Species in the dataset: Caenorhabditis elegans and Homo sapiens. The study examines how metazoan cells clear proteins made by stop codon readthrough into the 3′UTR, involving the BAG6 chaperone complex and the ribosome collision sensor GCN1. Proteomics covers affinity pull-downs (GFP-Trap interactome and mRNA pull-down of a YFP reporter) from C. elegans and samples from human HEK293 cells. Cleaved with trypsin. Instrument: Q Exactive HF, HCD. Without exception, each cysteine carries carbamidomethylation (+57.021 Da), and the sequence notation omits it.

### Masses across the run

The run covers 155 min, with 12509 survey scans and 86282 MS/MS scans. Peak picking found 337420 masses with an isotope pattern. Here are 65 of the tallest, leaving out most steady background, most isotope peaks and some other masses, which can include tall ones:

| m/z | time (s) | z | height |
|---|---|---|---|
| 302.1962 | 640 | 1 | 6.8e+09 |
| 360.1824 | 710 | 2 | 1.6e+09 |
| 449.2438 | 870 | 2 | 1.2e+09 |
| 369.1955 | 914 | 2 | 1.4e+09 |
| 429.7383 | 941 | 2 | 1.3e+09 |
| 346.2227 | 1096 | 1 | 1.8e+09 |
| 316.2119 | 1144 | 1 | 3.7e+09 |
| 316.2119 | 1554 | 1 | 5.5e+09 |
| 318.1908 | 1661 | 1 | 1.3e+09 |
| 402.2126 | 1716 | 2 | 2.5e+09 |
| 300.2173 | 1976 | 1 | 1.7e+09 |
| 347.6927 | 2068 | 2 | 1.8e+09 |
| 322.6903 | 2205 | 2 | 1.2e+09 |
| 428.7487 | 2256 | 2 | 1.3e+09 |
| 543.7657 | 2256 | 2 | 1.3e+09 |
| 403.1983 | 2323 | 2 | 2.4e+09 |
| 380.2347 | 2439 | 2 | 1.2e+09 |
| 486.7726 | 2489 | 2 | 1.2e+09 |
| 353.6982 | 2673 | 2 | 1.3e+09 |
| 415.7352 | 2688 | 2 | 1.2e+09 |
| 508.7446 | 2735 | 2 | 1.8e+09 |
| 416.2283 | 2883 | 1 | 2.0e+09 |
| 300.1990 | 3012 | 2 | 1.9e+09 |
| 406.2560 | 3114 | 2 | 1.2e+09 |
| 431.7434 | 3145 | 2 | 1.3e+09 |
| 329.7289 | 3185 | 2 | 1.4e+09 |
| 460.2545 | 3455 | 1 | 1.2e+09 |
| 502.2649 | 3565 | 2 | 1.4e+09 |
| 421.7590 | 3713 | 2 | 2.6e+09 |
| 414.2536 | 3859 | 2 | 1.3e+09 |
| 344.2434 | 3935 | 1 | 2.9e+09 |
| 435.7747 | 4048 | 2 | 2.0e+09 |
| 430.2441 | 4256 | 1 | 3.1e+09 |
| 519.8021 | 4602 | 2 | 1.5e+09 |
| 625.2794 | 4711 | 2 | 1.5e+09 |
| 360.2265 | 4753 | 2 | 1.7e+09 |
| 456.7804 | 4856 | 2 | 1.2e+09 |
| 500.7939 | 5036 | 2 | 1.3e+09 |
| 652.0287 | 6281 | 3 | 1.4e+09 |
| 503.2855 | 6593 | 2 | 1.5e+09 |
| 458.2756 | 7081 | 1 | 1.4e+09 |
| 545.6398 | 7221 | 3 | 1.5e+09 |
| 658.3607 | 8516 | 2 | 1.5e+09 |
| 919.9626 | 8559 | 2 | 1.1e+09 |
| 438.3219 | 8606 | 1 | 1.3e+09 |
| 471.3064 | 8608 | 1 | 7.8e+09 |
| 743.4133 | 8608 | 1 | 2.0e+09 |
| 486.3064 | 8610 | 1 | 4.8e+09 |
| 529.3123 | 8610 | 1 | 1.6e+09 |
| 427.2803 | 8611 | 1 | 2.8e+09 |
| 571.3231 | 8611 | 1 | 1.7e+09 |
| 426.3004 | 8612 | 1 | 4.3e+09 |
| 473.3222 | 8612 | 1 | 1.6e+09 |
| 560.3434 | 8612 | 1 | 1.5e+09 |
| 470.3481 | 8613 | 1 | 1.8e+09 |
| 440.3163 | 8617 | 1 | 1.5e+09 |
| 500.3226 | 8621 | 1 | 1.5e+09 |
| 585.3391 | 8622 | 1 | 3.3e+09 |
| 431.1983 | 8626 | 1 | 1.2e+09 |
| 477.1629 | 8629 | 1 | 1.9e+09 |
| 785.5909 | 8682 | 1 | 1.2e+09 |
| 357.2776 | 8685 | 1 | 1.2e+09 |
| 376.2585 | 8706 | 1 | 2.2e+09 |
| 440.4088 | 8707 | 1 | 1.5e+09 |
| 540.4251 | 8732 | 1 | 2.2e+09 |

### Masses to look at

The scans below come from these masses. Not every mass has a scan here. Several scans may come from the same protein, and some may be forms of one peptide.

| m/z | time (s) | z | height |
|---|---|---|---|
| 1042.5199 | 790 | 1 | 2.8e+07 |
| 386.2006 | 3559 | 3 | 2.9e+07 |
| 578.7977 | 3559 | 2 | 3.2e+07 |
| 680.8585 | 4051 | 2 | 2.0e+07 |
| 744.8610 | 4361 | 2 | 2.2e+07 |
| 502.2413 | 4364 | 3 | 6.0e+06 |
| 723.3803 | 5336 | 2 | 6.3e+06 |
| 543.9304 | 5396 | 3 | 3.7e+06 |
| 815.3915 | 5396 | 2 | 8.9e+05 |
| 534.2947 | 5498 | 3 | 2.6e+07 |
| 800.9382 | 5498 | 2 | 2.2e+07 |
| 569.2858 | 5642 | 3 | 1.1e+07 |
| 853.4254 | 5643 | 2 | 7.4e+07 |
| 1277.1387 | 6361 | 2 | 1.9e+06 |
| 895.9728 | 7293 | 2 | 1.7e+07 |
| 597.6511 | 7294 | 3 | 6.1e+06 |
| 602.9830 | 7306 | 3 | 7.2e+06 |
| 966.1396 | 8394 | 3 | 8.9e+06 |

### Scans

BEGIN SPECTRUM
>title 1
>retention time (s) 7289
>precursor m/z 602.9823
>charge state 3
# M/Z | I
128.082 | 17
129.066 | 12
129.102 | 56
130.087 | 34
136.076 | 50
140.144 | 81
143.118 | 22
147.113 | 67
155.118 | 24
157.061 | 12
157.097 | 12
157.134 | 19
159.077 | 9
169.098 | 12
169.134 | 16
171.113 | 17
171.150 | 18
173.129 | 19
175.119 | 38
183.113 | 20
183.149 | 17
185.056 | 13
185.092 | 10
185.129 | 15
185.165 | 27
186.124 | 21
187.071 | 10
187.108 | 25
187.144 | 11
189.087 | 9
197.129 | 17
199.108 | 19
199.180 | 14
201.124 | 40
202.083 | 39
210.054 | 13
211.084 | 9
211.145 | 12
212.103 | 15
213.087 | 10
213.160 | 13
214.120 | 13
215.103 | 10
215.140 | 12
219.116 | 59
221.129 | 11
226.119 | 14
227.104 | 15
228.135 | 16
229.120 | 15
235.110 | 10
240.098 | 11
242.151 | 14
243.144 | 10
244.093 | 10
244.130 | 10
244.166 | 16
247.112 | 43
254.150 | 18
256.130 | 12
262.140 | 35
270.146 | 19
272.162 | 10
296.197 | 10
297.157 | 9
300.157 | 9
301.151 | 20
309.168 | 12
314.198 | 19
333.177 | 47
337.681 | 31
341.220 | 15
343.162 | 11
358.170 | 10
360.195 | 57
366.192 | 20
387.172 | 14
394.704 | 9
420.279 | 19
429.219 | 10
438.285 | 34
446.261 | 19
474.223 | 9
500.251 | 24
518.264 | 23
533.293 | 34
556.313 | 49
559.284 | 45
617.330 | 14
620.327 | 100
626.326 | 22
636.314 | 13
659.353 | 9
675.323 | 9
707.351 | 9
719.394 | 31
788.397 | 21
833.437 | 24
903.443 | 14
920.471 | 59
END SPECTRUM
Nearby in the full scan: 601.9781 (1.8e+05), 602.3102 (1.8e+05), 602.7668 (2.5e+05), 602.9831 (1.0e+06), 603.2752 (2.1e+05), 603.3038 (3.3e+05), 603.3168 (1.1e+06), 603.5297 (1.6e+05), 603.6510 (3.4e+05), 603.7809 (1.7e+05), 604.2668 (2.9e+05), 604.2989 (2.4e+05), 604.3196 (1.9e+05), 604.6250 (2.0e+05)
Candidate sequences: {"M(ox)VLSAVGGGVSNVSSLADK": 0.99}
Source protein: Cytochrome b-c1 complex subunit 1, mitochondrial (ucr-1, P98080)
Annotated peaks: 147.113 = y1, 262.140 = y2, 333.177 = y3, 446.261 = y4, 533.293 = y5, 620.327 = y6, 719.394 = y7, 833.437 = y8, 920.471 = y9, 247.112 = b2, 360.195 = b3, 518.264 = b5, 617.330 = b6, 788.397 = b9, 129.102 = y1-H2O, 130.087 = y1-NH3, 244.130 = y2-H2O, 903.443 = y9-NH3, 183.113 = b2-CH4SO, 296.197 = b3-CH4SO, 429.219 = b4-H2O, 500.251 = b5-H2O, 219.116 = a2, 214.120 = VGG internal, 228.135 = AVG internal, 254.150 = LSA-H2O internal, 272.162 = LSA internal, 300.157 = LAD internal, 301.151 = VSN internal, 358.170 = GVSN internal

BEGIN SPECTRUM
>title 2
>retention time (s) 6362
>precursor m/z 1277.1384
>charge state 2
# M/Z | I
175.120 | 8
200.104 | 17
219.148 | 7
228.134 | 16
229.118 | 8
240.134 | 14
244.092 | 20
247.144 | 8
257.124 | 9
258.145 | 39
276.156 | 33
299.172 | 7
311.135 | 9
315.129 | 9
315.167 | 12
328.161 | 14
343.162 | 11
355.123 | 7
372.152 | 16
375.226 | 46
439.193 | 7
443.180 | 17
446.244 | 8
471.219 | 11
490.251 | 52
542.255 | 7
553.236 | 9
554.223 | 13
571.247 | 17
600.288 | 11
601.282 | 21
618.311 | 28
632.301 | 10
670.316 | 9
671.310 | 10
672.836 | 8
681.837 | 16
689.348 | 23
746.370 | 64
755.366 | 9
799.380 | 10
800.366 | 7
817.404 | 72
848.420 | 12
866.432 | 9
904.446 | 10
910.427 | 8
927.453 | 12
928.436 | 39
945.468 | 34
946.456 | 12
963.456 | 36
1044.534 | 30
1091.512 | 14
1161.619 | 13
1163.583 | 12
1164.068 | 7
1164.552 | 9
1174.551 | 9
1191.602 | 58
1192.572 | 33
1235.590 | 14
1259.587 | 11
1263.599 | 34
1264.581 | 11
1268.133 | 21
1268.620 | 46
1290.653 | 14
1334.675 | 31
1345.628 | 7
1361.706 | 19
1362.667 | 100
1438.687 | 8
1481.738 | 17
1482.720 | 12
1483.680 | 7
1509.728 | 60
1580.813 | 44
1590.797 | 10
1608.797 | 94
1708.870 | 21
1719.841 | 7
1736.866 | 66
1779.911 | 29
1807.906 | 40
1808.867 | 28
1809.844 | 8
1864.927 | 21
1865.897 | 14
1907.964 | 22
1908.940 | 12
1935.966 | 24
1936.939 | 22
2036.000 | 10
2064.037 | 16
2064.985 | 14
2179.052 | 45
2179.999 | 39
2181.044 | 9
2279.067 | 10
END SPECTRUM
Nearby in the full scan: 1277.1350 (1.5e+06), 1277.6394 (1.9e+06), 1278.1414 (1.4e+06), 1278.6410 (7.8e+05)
Candidate sequences: {"LNSFTERDQTAVFVQAGAQDVEK": 0.99}
Source protein: Cytochrome b-c1 complex subunit 1, mitochondrial (ucr-1, P98080)
Annotated peaks: 276.156 = y2, 375.226 = y3, 490.251 = y4, 618.311 = y5, 689.348 = y6, 746.370 = y7, 817.404 = y8, 945.468 = y9, 1044.534 = y10, 1191.602 = y11, 1290.653 = y12, 1361.706 = y13, 1590.797 = y15, 1163.583 = y21++, 228.134 = b2, 315.167 = b3, 848.420 = b7, 963.456 = b8, 1091.512 = b9, 1192.572 = b10, 1263.599 = b11, 632.301 = b11++, 1362.667 = b12, 681.837 = b12++, 1509.728 = b13, 755.366 = b13++, 1608.797 = b14, 1736.866 = b15, 1807.906 = b16, 904.446 = b16++, 1864.927 = b17, 1935.966 = b18, 2064.037 = b19, 2179.052 = b20, 258.145 = y2-H2O, 601.282 = y5-NH3, 800.366 = y8-NH3, 927.453 = y9-H2O, 928.436 = y9-NH3, 1174.551 = b10-H2O, 1345.628 = b12-NH3, 672.836 = b12-H2O++, 1719.841 = b15-NH3, 1334.675 = a12, 1481.738 = a13, 1580.813 = a14, 1708.870 = a15, 1779.911 = a16, 1907.964 = a18, 1268.133 = p-H2O++, 1268.620 = p-NH3++, 200.104 = QA internal, 219.148 = VF-CO internal, 229.118 = VE internal, 244.092 = DQ internal, 247.144 = VF internal, 257.124 = QAG internal, 299.172 = VQA internal, 315.129 = AQD internal, 328.161 = QAGA internal, 343.162 = QDV internal, 372.152 = GAQD internal, 446.244 = FVQA internal

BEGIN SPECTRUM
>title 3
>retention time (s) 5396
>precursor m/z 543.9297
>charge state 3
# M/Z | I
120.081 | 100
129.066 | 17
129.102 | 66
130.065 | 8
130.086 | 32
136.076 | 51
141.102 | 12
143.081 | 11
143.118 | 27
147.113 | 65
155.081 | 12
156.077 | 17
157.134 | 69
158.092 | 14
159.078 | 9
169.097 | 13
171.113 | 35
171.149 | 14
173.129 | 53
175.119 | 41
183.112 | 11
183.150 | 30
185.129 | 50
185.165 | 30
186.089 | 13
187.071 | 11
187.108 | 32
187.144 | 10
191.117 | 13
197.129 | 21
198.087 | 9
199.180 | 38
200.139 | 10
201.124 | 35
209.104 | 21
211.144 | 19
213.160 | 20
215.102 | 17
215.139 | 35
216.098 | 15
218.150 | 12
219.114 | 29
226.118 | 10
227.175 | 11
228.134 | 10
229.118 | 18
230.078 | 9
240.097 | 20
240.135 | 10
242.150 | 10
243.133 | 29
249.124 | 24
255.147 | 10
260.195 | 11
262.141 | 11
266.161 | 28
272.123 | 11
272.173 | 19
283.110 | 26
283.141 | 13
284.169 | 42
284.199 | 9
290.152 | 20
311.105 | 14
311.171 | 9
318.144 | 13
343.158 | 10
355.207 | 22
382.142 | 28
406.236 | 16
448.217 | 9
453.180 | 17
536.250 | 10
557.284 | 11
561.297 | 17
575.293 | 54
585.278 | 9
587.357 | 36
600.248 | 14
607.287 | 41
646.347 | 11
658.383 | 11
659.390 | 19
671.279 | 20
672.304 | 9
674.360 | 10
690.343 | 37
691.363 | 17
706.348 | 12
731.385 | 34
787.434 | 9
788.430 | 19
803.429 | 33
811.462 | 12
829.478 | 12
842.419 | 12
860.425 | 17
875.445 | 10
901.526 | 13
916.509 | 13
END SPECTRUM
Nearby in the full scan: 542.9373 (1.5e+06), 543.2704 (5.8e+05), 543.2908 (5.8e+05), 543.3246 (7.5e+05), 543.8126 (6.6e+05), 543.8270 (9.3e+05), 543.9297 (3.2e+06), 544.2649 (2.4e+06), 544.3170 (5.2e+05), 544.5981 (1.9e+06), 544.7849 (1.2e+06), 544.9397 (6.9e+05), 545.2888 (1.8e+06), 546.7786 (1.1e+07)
Candidate sequences: {"M(ox)YAAFAVEGVGYAHK": 0.99}
Source protein: Cytochrome b-c1 complex subunit 1, mitochondrial (ucr-1, P98080)
Annotated peaks: 147.113 = y1, 284.169 = y2, 355.207 = y3, 575.293 = y5, 674.360 = y6, 731.385 = y7, 860.425 = y8, 311.105 = b2, 382.142 = b3, 453.180 = b4, 600.248 = b5, 671.279 = b6, 129.102 = y1-H2O, 130.086 = y1-NH3, 266.161 = y2-H2O, 842.419 = y8-H2O, 318.144 = b3-CH4SO, 536.250 = b5-CH4SO, 607.287 = b6-CH4SO, 283.110 = a2, 290.152 = AAF internal, 343.158 = EGVG internal, 120.081 = imm F, 136.076 = imm Y

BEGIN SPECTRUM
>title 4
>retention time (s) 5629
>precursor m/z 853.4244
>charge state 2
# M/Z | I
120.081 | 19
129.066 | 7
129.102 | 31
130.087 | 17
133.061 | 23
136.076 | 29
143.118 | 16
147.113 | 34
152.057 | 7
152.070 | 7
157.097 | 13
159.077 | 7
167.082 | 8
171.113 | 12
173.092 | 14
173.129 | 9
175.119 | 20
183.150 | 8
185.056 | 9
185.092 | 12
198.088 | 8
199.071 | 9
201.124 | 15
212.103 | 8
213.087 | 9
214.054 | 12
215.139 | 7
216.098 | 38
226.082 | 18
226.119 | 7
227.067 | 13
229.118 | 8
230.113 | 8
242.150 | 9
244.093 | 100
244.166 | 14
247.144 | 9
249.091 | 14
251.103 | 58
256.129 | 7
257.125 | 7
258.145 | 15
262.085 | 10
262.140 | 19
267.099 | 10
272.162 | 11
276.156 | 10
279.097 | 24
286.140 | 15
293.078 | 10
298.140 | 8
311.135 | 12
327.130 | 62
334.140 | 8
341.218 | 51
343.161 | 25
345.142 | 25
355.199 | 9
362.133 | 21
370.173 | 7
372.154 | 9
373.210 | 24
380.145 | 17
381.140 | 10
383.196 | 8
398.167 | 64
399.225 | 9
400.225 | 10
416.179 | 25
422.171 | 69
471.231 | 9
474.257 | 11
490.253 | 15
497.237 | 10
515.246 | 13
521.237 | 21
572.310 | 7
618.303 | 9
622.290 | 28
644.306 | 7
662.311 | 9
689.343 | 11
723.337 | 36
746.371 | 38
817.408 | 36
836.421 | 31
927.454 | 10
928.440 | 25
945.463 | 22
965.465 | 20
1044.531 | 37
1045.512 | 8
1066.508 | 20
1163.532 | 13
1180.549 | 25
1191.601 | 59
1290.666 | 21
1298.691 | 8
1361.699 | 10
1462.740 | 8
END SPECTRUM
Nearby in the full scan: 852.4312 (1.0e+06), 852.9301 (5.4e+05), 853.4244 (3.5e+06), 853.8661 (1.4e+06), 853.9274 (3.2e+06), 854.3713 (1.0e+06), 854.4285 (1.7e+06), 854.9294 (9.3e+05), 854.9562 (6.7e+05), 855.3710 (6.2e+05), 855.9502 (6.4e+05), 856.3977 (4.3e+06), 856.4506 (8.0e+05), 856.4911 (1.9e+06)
Relative to scan 2, the neutral mass is about 847.43 Da lighter. Shared peaks include scan 2's y6, y7, y8, y9, y10, y11, y12 and y13. Moved by the same mass: scan 2's b10 to 345.142 (b3 here), b11 to 416.179 (b4 here), b12 to 515.246 (b5 here), b13 to 662.311 (b6 here).
Candidate sequences: {"DQTAVFVQAGAQDVEK": 0.99}
Source protein: Cytochrome b-c1 complex subunit 1, mitochondrial (ucr-1, P98080)
Annotated peaks: 147.113 = y1, 276.156 = y2, 490.253 = y4, 618.303 = y5, 689.343 = y6, 746.371 = y7, 817.408 = y8, 945.463 = y9, 1044.531 = y10, 1191.601 = y11, 1290.666 = y12, 1361.699 = y13, 1462.740 = y14, 244.093 = b2, 345.142 = b3, 416.179 = b4, 515.246 = b5, 662.311 = b6, 129.102 = y1-H2O, 130.087 = y1-NH3, 258.145 = y2-H2O, 927.454 = y9-H2O, 928.440 = y9-NH3, 226.082 = b2-H2O, 227.067 = b2-NH3, 327.130 = b3-H2O, 398.167 = b4-H2O, 497.237 = b5-H2O, 644.306 = b6-H2O, 216.098 = a2, 129.066 = AG internal, 143.118 = AV-CO internal, 171.113 = AV internal, 173.092 = TA internal, 201.124 = VE-CO internal, 212.103 = QT-H2O internal, 229.118 = VE internal, 230.113 = QT internal, 247.144 = VF internal, 257.125 = QAG internal, 272.162 = TAV internal, 343.161 = QDV internal, 120.081 = imm F

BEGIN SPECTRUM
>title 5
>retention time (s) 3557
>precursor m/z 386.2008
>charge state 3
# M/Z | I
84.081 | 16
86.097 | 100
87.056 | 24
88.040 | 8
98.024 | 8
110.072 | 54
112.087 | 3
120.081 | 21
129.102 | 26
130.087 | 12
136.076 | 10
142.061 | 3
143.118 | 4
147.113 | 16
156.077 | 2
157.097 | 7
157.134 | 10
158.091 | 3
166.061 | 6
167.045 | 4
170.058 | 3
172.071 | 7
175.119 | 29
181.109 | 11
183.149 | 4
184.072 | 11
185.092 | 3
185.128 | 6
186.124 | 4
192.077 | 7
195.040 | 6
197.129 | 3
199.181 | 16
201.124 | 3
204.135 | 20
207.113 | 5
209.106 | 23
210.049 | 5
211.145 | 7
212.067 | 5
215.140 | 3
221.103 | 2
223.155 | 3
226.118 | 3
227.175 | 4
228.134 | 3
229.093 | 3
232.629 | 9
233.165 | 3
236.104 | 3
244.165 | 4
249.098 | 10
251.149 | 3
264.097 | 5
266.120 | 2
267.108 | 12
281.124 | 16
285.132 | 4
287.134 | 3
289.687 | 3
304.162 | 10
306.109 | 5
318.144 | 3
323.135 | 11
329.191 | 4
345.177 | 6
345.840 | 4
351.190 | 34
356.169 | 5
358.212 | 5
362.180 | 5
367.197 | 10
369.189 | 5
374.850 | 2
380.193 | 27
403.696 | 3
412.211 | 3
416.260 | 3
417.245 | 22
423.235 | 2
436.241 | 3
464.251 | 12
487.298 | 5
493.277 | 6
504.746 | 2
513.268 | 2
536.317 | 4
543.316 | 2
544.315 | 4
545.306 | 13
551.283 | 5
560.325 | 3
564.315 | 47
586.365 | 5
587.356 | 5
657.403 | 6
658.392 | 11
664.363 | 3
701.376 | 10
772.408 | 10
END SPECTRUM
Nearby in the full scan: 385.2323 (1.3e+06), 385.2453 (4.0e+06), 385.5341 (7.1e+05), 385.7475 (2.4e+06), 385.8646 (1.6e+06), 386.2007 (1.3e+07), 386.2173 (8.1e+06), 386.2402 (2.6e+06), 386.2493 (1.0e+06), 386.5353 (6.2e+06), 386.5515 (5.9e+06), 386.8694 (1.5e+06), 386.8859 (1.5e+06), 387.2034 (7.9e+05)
Candidate sequences: {"NNGVAHFLER": 0.99}
Source protein: Cytochrome b-c1 complex subunit 1, mitochondrial (ucr-1, P98080)
Annotated peaks: 175.119 = y1, 304.162 = y2, 417.245 = y3, 564.315 = y4, 701.376 = y5, 351.190 = y5++, 772.408 = y6, 436.241 = y7++, 229.093 = b2, 158.091 = y1-NH3, 287.134 = y2-NH3, 212.067 = b2-NH3, 87.056 = a1, 380.193 = p-H2O+++, 129.102 = GV-CO internal, 157.097 = GV internal, 172.071 = NG internal, 228.134 = GVA internal, 356.169 = AHF internal, 86.097 = imm L/I, 110.072 = imm H, 112.087 = imm R-NH3, 120.081 = imm F
Apparently also in the isolation window: IEHILSPYGK, 3+, precursor 386.22. Ions: 147.113 = y1, 204.135 = y2, 367.197 = y3, 464.251 = y4, 493.277 = b4, 551.283 = y5, 664.363 = y6

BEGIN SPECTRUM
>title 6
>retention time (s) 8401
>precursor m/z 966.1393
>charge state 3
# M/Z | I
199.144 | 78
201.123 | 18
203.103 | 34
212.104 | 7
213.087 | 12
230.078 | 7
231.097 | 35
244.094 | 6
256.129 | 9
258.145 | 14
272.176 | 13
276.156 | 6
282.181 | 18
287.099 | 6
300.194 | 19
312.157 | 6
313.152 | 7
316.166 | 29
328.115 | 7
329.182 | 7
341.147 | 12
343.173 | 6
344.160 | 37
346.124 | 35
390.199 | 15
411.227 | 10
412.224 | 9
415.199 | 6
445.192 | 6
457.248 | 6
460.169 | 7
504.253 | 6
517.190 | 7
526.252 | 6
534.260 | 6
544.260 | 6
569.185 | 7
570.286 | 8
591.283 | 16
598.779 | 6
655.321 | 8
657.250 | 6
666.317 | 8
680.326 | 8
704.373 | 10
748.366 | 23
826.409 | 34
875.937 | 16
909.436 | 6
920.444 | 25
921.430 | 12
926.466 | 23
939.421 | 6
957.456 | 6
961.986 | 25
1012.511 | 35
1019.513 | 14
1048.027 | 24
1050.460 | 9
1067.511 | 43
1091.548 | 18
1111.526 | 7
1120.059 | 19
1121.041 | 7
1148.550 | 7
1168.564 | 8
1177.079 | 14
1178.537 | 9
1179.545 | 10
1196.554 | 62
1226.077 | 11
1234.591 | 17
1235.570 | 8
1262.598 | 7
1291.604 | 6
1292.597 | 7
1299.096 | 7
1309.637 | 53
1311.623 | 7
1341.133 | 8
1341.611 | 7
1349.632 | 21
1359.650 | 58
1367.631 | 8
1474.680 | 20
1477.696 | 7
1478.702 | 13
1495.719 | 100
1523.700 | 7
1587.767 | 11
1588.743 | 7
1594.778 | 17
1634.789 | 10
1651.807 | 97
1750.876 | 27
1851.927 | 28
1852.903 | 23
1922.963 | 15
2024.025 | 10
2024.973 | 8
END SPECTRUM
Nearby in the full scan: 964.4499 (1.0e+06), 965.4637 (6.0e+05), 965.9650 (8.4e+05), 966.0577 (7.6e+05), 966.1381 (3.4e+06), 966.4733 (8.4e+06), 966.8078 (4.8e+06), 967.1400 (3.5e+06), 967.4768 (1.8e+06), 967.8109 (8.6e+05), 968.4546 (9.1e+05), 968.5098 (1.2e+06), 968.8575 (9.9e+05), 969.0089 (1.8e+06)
Candidate sequences: {"VVTEDNGSATATVGVWIETGSRFENEK": 0.99}
Source protein: Cytochrome b-c1 complex subunit 1, mitochondrial (ucr-1, P98080)
Annotated peaks: 276.156 = y2, 390.199 = y3, 666.317 = y5, 909.436 = y7, 1067.511 = y9, 534.260 = y9++, 1196.554 = y10, 598.779 = y10++, 1309.637 = y11, 655.321 = y11++, 1495.719 = y12, 748.366 = y12++, 1594.778 = y13, 1651.807 = y14, 826.409 = y14++, 1750.876 = y15, 875.937 = y15++, 1851.927 = y16, 926.466 = y16++, 1922.963 = y17, 961.986 = y17++, 2024.025 = y18, 1012.511 = y18++, 1048.027 = y19++, 1091.548 = y20++, 1120.059 = y21++, 1177.079 = y22++, 1234.591 = y23++, 1299.096 = y24++, 1349.632 = y25++, 199.144 = b2, 300.194 = b3, 544.260 = b5, 1587.767 = b16, 258.145 = y2-H2O, 1178.537 = y10-H2O, 1477.696 = y12-H2O, 1478.702 = y12-NH3, 1634.789 = y14-NH3, 1168.564 = y22-NH3++, 1226.077 = y23-NH3++, 1341.133 = y25-NH3++, 282.181 = b3-H2O, 411.227 = b4-H2O, 526.252 = b5-H2O, 201.123 = VT internal, 203.103 = TE-CO internal, 213.087 = TE-H2O internal, 230.078 = DN internal, 231.097 = TE internal, 244.094 = EN internal, 287.099 = DNG internal, 328.115 = TED-H2O internal, 329.182 = ATVG internal, 346.124 = TED internal, 445.192 = VTED internal, 460.169 = TEDN internal, 1179.545 = y10-H2O M+1

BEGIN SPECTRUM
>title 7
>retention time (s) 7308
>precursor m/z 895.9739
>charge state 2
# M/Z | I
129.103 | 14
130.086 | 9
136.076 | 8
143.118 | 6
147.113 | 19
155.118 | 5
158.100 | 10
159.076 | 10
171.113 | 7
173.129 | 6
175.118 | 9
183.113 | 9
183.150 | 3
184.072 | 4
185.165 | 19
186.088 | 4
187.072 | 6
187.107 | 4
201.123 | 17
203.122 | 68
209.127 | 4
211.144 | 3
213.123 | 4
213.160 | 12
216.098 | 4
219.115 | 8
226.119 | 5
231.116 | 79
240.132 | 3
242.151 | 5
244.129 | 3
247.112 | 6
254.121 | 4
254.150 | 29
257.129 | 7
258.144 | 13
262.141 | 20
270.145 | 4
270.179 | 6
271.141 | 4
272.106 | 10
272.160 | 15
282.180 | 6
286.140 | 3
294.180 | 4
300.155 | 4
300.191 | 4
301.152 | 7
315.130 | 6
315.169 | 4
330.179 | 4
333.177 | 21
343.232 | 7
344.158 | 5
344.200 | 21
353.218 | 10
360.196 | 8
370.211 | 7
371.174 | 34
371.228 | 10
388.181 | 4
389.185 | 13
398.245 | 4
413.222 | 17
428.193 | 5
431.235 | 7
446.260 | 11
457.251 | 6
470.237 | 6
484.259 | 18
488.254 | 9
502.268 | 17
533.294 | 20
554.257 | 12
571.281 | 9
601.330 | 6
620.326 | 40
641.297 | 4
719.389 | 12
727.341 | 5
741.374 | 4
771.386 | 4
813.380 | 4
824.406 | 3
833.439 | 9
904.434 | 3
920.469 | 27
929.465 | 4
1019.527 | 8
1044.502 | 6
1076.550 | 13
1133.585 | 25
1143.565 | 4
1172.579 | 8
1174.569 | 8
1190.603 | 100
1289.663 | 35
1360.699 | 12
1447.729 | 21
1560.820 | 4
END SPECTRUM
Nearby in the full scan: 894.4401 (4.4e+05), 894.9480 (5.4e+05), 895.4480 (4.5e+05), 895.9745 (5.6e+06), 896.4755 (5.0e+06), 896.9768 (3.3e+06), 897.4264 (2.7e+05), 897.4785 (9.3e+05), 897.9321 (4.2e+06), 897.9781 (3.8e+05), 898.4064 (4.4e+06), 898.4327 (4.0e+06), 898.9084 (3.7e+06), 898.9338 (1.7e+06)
Compared with scan 1, this peptide measures about 15.99 Da lighter. Shared peaks include that scan's y2, y3, y4, y5, y6, y7, y8 and y9. Moved by the same mass: scan 1's b2 to 231.116, b3 to 344.200, b5 to 502.268, b6 to 601.330.
Candidate sequences: {"MVLSAVGGGVSNVSSLADK": 0.99}
Source protein: Cytochrome b-c1 complex subunit 1, mitochondrial (ucr-1, P98080)
Annotated peaks: 147.113 = y1, 262.141 = y2, 333.177 = y3, 446.260 = y4, 533.294 = y5, 620.326 = y6, 719.389 = y7, 833.439 = y8, 920.469 = y9, 1019.527 = y10, 1076.550 = y11, 1133.585 = y12, 1190.603 = y13, 1289.663 = y14, 1360.699 = y15, 1447.729 = y16, 1560.820 = y17, 231.116 = b2, 344.200 = b3, 431.235 = b4, 502.268 = b5, 601.330 = b6, 129.103 = y1-H2O, 130.086 = y1-NH3, 244.129 = y2-H2O, 315.169 = y3-H2O, 1172.579 = y13-H2O, 413.222 = b4-H2O, 484.259 = b5-H2O, 203.122 = a2, 143.118 = AV-CO internal, 159.076 = SA internal, 171.113 = AV internal, 173.129 = LS-CO internal, 183.113 = LS-H2O internal, 185.165 = VL-CO internal, 187.072 = AD internal, 187.107 = VS internal, 201.123 = LS internal, 213.160 = VL internal, 240.132 = SAV-H2O internal, 254.150 = LSA-H2O internal, 258.144 = SAV internal, 271.141 = VGGG internal, 272.160 = LSA internal, 282.180 = VLS-H2O internal, 300.155 = LAD internal, 300.191 = VLS internal, 301.152 = VSN internal, 371.228 = VLSA internal, 388.181 = SNVS internal

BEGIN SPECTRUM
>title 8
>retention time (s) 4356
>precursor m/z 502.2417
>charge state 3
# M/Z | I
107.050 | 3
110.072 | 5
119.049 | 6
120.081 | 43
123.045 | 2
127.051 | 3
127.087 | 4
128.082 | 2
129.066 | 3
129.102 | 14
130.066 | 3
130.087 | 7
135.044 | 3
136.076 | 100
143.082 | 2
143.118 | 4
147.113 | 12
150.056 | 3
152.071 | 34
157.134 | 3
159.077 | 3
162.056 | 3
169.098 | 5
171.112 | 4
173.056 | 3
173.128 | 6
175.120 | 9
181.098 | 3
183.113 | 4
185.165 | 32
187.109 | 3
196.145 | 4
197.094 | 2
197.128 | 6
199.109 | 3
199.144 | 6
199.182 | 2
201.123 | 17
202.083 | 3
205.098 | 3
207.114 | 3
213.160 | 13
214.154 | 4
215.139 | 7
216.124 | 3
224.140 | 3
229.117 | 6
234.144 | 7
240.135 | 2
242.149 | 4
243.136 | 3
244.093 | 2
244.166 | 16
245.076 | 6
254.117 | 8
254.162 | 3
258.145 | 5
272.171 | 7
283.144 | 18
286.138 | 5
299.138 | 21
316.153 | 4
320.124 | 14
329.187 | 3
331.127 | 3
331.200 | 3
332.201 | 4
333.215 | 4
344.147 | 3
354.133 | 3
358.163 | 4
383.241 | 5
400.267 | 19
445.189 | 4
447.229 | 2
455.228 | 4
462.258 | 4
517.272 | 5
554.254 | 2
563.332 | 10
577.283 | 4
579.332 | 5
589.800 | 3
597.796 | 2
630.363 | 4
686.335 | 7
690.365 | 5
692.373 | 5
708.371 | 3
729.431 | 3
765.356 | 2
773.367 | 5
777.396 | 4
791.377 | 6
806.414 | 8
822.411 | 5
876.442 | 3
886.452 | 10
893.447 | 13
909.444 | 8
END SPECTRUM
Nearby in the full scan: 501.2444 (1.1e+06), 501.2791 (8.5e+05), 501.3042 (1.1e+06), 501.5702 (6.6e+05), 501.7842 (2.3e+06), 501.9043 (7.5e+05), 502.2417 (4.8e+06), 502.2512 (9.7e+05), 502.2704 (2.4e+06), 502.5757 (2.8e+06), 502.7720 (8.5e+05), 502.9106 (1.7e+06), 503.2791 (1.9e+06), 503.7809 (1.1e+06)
Candidate sequences: no reliable match

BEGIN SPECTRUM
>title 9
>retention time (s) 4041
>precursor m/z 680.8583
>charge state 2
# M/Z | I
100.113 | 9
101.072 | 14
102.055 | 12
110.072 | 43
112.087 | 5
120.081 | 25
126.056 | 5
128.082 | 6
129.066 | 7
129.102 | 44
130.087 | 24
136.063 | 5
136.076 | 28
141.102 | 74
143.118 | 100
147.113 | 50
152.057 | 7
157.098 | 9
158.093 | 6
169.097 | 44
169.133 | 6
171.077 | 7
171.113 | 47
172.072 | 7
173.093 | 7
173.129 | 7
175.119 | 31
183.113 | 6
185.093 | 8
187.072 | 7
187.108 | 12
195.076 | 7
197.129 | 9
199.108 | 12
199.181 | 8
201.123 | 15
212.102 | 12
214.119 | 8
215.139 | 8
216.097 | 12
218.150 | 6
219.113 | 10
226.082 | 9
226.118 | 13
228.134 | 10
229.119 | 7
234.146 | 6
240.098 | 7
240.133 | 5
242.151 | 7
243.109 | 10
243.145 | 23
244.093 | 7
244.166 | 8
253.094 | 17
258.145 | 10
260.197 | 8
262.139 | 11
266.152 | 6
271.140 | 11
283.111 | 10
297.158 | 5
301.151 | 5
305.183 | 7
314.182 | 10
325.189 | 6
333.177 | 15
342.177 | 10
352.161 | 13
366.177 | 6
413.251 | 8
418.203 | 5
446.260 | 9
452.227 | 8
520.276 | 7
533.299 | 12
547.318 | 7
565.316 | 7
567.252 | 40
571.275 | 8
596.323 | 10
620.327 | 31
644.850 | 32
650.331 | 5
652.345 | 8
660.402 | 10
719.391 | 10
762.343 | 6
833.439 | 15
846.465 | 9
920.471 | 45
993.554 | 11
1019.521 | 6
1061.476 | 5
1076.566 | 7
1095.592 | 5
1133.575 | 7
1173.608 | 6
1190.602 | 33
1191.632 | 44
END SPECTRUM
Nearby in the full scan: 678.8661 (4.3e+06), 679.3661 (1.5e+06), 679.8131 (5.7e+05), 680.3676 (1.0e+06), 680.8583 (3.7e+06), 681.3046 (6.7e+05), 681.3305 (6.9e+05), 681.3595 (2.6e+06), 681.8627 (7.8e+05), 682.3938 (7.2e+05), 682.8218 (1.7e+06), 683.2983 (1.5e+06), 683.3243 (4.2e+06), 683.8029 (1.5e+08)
Relative to scan 7, this peptide measures about 430.23 Da lighter. Recurring here: scan 7's y5, y6, y7, y8, y9, y11, y12 and y13.
Candidate sequences: {"AVGGGVSNVSSLADK": 0.99}
Source protein: Cytochrome b-c1 complex subunit 1, mitochondrial (ucr-1, P98080)
Annotated peaks: 147.113 = y1, 262.139 = y2, 333.177 = y3, 446.260 = y4, 533.299 = y5, 620.327 = y6, 719.391 = y7, 833.439 = y8, 920.471 = y9, 1076.566 = y11, 1133.575 = y12, 1190.602 = y13, 171.113 = b2, 228.134 = b3, 342.177 = b5, 129.102 = y1-H2O, 130.087 = y1-NH3, 452.227 = y9-NH3++, 143.118 = a2, 314.182 = a5, 172.072 = GGG internal, 214.119 = VGG internal, 271.140 = VGGG internal, 301.151 = VSN internal

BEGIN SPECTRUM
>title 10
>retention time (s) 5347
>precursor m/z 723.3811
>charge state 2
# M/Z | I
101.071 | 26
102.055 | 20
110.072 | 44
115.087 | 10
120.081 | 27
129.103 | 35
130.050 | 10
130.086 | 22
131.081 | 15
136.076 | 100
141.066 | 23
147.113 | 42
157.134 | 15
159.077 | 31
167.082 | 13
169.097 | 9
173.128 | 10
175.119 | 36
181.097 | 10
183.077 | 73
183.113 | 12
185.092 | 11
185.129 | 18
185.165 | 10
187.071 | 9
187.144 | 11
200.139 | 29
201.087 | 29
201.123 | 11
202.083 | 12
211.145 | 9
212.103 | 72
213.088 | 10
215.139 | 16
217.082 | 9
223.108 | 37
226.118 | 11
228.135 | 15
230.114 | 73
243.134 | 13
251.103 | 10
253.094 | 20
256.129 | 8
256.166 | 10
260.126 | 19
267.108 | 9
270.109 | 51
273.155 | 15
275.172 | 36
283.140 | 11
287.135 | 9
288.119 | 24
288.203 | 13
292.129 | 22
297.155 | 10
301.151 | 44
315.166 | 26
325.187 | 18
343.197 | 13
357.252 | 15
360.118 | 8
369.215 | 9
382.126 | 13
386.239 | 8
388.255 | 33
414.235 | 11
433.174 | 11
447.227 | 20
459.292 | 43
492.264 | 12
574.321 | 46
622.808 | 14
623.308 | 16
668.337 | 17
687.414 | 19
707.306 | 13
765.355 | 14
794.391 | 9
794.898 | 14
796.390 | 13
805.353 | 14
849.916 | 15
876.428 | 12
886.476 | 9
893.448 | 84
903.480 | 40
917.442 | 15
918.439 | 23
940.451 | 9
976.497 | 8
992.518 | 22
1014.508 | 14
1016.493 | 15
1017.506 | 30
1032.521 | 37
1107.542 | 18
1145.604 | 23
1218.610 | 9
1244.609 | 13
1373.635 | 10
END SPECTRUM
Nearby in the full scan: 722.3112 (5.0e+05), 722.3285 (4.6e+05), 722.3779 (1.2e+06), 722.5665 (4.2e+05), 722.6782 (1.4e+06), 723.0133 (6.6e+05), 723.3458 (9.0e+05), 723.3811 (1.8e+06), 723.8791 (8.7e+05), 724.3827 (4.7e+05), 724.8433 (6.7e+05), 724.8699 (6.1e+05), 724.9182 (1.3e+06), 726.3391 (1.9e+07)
Candidate sequences: {"ASAALESELN(deam)AIGAK": 0.99}
Source protein: Cytochrome b-c1 complex subunit 1, mitochondrial (ucr-1, P98080)
Annotated peaks: 147.113 = y1, 275.172 = y3, 388.255 = y4, 459.292 = y5, 574.321 = y6, 903.480 = y9, 1032.521 = y10, 1145.604 = y11, 159.077 = b2, 230.114 = b3, 301.151 = b4, 414.235 = b5, 129.103 = y1-H2O, 130.086 = y1-NH3, 200.139 = y2-H2O, 201.123 = y2-NH3, 1014.508 = y10-H2O, 141.066 = b2-H2O, 212.103 = b3-H2O, 283.140 = b4-H2O, 131.081 = a2, 273.155 = a4, 386.239 = a5, 256.166 = AAL internal, 343.197 = SAAL internal, 102.055 = imm E

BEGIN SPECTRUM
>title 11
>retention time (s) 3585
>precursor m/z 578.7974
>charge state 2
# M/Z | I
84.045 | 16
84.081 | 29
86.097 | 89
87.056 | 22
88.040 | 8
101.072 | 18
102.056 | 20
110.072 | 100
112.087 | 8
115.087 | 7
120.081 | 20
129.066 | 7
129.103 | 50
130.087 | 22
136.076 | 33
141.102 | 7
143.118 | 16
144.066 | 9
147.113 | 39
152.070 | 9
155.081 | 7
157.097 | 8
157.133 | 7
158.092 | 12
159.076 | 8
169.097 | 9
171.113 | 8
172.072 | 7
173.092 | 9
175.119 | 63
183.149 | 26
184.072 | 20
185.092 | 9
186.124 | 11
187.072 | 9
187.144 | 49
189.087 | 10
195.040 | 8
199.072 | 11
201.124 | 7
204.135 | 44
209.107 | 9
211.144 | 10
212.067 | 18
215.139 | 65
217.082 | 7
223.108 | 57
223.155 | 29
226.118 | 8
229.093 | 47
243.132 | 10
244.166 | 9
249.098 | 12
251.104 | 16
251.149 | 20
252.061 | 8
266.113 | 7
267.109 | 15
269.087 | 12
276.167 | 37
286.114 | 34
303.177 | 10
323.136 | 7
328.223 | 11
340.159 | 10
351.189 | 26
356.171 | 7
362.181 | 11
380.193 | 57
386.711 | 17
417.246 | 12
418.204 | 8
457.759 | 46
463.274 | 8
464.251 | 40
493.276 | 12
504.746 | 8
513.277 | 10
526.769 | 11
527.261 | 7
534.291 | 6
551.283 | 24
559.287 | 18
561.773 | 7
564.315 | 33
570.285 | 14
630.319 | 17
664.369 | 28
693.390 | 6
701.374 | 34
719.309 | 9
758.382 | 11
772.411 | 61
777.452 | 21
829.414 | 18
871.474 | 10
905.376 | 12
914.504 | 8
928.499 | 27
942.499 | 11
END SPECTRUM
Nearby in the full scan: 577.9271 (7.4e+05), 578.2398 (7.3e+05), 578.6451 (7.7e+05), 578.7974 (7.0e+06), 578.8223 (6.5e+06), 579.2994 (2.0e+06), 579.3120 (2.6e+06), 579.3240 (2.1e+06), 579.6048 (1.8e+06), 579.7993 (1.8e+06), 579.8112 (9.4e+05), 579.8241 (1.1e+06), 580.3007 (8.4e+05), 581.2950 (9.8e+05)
Same neutral mass as scan 5, at another charge and at about the same time. Shared peaks include scan 5's b2, y1, y3, y4, y5, y5++ and y6.
Candidate sequences: {"NNGVAHFLER": 0.99}
Source protein: Cytochrome b-c1 complex subunit 1, mitochondrial (ucr-1, P98080)
Annotated peaks: 175.119 = y1, 417.246 = y3, 564.315 = y4, 701.374 = y5, 351.189 = y5++, 772.411 = y6, 386.711 = y6++, 871.474 = y7, 928.499 = y8, 229.093 = b2, 286.114 = b3, 158.092 = y1-NH3, 212.067 = b2-NH3, 269.087 = b3-NH3, 87.056 = a1, 570.285 = p-NH3++, 356.171 = AHF internal, 527.261 = HFLE internal, 84.045 = imm E-H2O, 86.097 = imm L/I, 102.056 = imm E, 110.072 = imm H, 112.087 = imm R-NH3, 120.081 = imm F

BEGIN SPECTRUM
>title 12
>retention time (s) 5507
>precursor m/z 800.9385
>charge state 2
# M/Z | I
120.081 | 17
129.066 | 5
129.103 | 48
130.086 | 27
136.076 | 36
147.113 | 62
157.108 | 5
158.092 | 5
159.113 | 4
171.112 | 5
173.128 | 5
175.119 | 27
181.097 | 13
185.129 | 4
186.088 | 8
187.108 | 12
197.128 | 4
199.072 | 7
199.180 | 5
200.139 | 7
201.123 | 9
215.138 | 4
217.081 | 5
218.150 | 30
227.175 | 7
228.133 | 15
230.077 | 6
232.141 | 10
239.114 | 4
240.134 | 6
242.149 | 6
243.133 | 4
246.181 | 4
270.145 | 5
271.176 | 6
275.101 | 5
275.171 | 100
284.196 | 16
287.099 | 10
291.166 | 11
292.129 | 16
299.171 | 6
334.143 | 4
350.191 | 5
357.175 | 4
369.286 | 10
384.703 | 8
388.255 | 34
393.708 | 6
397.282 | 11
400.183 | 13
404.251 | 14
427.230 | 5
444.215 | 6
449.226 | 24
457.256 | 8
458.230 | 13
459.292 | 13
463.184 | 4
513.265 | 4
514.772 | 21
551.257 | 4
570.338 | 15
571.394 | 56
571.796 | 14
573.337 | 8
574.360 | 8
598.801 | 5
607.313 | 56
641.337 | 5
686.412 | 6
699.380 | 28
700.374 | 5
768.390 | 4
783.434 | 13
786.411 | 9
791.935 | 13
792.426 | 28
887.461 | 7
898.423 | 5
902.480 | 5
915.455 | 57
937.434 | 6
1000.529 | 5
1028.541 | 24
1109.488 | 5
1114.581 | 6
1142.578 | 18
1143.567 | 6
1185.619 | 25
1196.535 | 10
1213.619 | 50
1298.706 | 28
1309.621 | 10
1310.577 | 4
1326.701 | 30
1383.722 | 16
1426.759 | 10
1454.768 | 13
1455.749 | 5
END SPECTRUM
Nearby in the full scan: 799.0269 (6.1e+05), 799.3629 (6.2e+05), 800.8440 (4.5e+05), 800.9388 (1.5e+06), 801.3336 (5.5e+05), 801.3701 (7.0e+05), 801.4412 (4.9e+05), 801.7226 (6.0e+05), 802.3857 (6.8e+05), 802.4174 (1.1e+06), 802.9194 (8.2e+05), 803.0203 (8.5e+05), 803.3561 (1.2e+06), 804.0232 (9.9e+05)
Against scan 10, this peptide measures about 155.11 Da heavier. Shared peaks include scan 10's y1, y3, y4 and y5.
Candidate sequences: {"RASAALESELNAIGAK": 0.99}
Source protein: Cytochrome b-c1 complex subunit 1, mitochondrial (ucr-1, P98080)
Annotated peaks: 147.113 = y1, 218.150 = y2, 275.171 = y3, 388.255 = y4, 459.292 = y5, 573.337 = y6, 686.412 = y7, 457.256 = b5, 570.338 = b6, 699.380 = b7, 786.411 = b8, 393.708 = b8++, 915.455 = b9, 458.230 = b9++, 1028.541 = b10, 514.772 = b10++, 1142.578 = b11, 571.796 = b11++, 1213.619 = b12, 607.313 = b12++, 1326.701 = b13, 1383.722 = b14, 1454.768 = b15, 129.103 = y1-H2O, 130.086 = y1-NH3, 200.139 = y2-H2O, 201.123 = y2-NH3, 1426.759 = y15-H2O, 384.703 = b8-H2O++, 898.423 = b9-NH3, 449.226 = b9-H2O++, 598.801 = b12-NH3++, 887.461 = a9, 1114.581 = a11, 1185.619 = a12, 1298.706 = a13, 791.935 = p-H2O++, 792.426 = p-NH3++, 129.066 = GA internal, 158.092 = NA-CO internal, 171.112 = IG internal, 185.129 = AL internal, 186.088 = NA internal, 199.072 = ES-H2O internal, 215.138 = LE-CO internal, 217.081 = ES internal, 228.133 = LN internal, 242.149 = AIG internal, 243.133 = LE internal, 299.171 = LNA internal, 357.175 = ELN internal

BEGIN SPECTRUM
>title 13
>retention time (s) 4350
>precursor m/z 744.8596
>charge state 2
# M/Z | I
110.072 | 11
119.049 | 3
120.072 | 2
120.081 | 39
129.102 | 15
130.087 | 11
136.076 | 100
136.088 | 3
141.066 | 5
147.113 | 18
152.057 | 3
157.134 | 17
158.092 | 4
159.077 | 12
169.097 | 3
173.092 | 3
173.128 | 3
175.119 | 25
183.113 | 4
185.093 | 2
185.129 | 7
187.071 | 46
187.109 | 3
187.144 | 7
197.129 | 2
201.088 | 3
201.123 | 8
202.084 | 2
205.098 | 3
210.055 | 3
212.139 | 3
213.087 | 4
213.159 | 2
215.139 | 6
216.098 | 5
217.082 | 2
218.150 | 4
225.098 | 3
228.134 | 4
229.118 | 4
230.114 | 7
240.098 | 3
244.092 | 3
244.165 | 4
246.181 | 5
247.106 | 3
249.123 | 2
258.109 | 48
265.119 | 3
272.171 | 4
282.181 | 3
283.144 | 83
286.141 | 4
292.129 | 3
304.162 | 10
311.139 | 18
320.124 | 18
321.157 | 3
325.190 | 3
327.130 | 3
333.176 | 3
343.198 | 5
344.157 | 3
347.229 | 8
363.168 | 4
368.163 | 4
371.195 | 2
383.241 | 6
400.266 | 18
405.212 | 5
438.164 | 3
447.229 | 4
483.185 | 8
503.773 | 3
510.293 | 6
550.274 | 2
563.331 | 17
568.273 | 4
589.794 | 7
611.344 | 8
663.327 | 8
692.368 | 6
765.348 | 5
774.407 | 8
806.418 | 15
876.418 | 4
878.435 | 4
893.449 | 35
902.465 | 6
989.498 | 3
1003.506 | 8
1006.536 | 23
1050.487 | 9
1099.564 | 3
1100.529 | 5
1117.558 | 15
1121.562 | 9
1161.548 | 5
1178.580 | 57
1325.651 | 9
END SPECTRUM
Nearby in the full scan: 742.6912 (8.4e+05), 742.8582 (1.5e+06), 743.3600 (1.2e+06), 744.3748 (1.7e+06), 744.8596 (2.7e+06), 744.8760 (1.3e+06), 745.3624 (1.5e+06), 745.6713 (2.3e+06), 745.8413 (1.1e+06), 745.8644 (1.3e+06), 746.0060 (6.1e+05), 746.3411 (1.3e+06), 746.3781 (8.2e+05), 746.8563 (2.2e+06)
Candidate sequences: {"YFGDLSNEYPRK": 0.99}
Source protein: Cytochrome b-c1 complex subunit 1, mitochondrial (ucr-1, P98080)
Annotated peaks: 147.113 = y1, 400.266 = y3, 563.331 = y4, 692.368 = y5, 806.418 = y6, 893.449 = y7, 447.229 = y7++, 1006.536 = y8, 503.773 = y8++, 1121.562 = y9, 1178.580 = y10, 589.794 = y10++, 1325.651 = y11, 663.327 = y11++, 311.139 = b2, 368.163 = b3, 483.185 = b4, 129.102 = y1-H2O, 130.087 = y1-NH3, 383.241 = y3-NH3, 876.418 = y7-NH3, 989.498 = y8-NH3, 1161.548 = y10-NH3, 283.144 = a2, 173.128 = LS-CO internal, 183.113 = LS-H2O internal, 201.123 = LS internal, 202.084 = SN internal, 205.098 = FG internal, 216.098 = NE-CO internal, 229.118 = DL internal, 244.092 = NE internal, 286.141 = GDL internal, 320.124 = FGD internal, 120.081 = imm F, 136.076 = imm Y
Apparently also in the isolation window: GEAINTQYTYTVK, 2+, precursor 744.37. Ions: 187.071 = b2, 246.181 = y2, 258.109 = b3, 347.229 = y3, 371.195 = b4, 510.293 = y4, 611.344 = y5, 774.407 = y6, 902.465 = y7, 1003.506 = y8, 1117.558 = y9

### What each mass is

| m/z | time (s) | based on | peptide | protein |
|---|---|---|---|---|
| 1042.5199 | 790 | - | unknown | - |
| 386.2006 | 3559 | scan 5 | NNGVAHFLER | ucr-1 |
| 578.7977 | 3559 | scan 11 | NNGVAHFLER | ucr-1 |
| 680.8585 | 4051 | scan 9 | AVGGGVSNVSSLADK | ucr-1 |
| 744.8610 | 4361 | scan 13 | YFGDLSNEYPRK | ucr-1 |
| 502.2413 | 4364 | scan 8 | unknown | - |
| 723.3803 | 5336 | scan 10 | ASAALESELN(deam)AIGAK | ucr-1 |
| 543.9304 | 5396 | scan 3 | M(ox)YAAFAVEGVGYAHK | ucr-1 |
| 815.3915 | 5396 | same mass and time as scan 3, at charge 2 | M(ox)YAAFAVEGVGYAHK | ucr-1 |
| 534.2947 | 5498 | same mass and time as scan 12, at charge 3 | RASAALESELNAIGAK | ucr-1 |
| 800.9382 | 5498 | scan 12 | RASAALESELNAIGAK | ucr-1 |
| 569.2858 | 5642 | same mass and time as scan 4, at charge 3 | DQTAVFVQAGAQDVEK | ucr-1 |
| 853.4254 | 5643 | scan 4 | DQTAVFVQAGAQDVEK | ucr-1 |
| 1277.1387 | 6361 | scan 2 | LNSFTERDQTAVFVQAGAQDVEK | ucr-1 |
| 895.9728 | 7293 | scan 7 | MVLSAVGGGVSNVSSLADK | ucr-1 |
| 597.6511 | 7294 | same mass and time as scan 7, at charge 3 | MVLSAVGGGVSNVSSLADK | ucr-1 |
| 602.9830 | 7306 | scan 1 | M(ox)VLSAVGGGVSNVSSLADK | ucr-1 |
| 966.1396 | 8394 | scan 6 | VVTEDNGSATATVGVWIETGSRFENEK | ucr-1 |

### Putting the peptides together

- Scans 1, 2, 3, 4, 5, 6, 7, 9, 10, 11, 12 and 13: 10 peptides of Cytochrome b-c1 complex subunit 1, mitochondrial (ucr-1, P98080). These scans cover residues 49-85, 94-132, 219-249 and 273-287 of its 471 residues.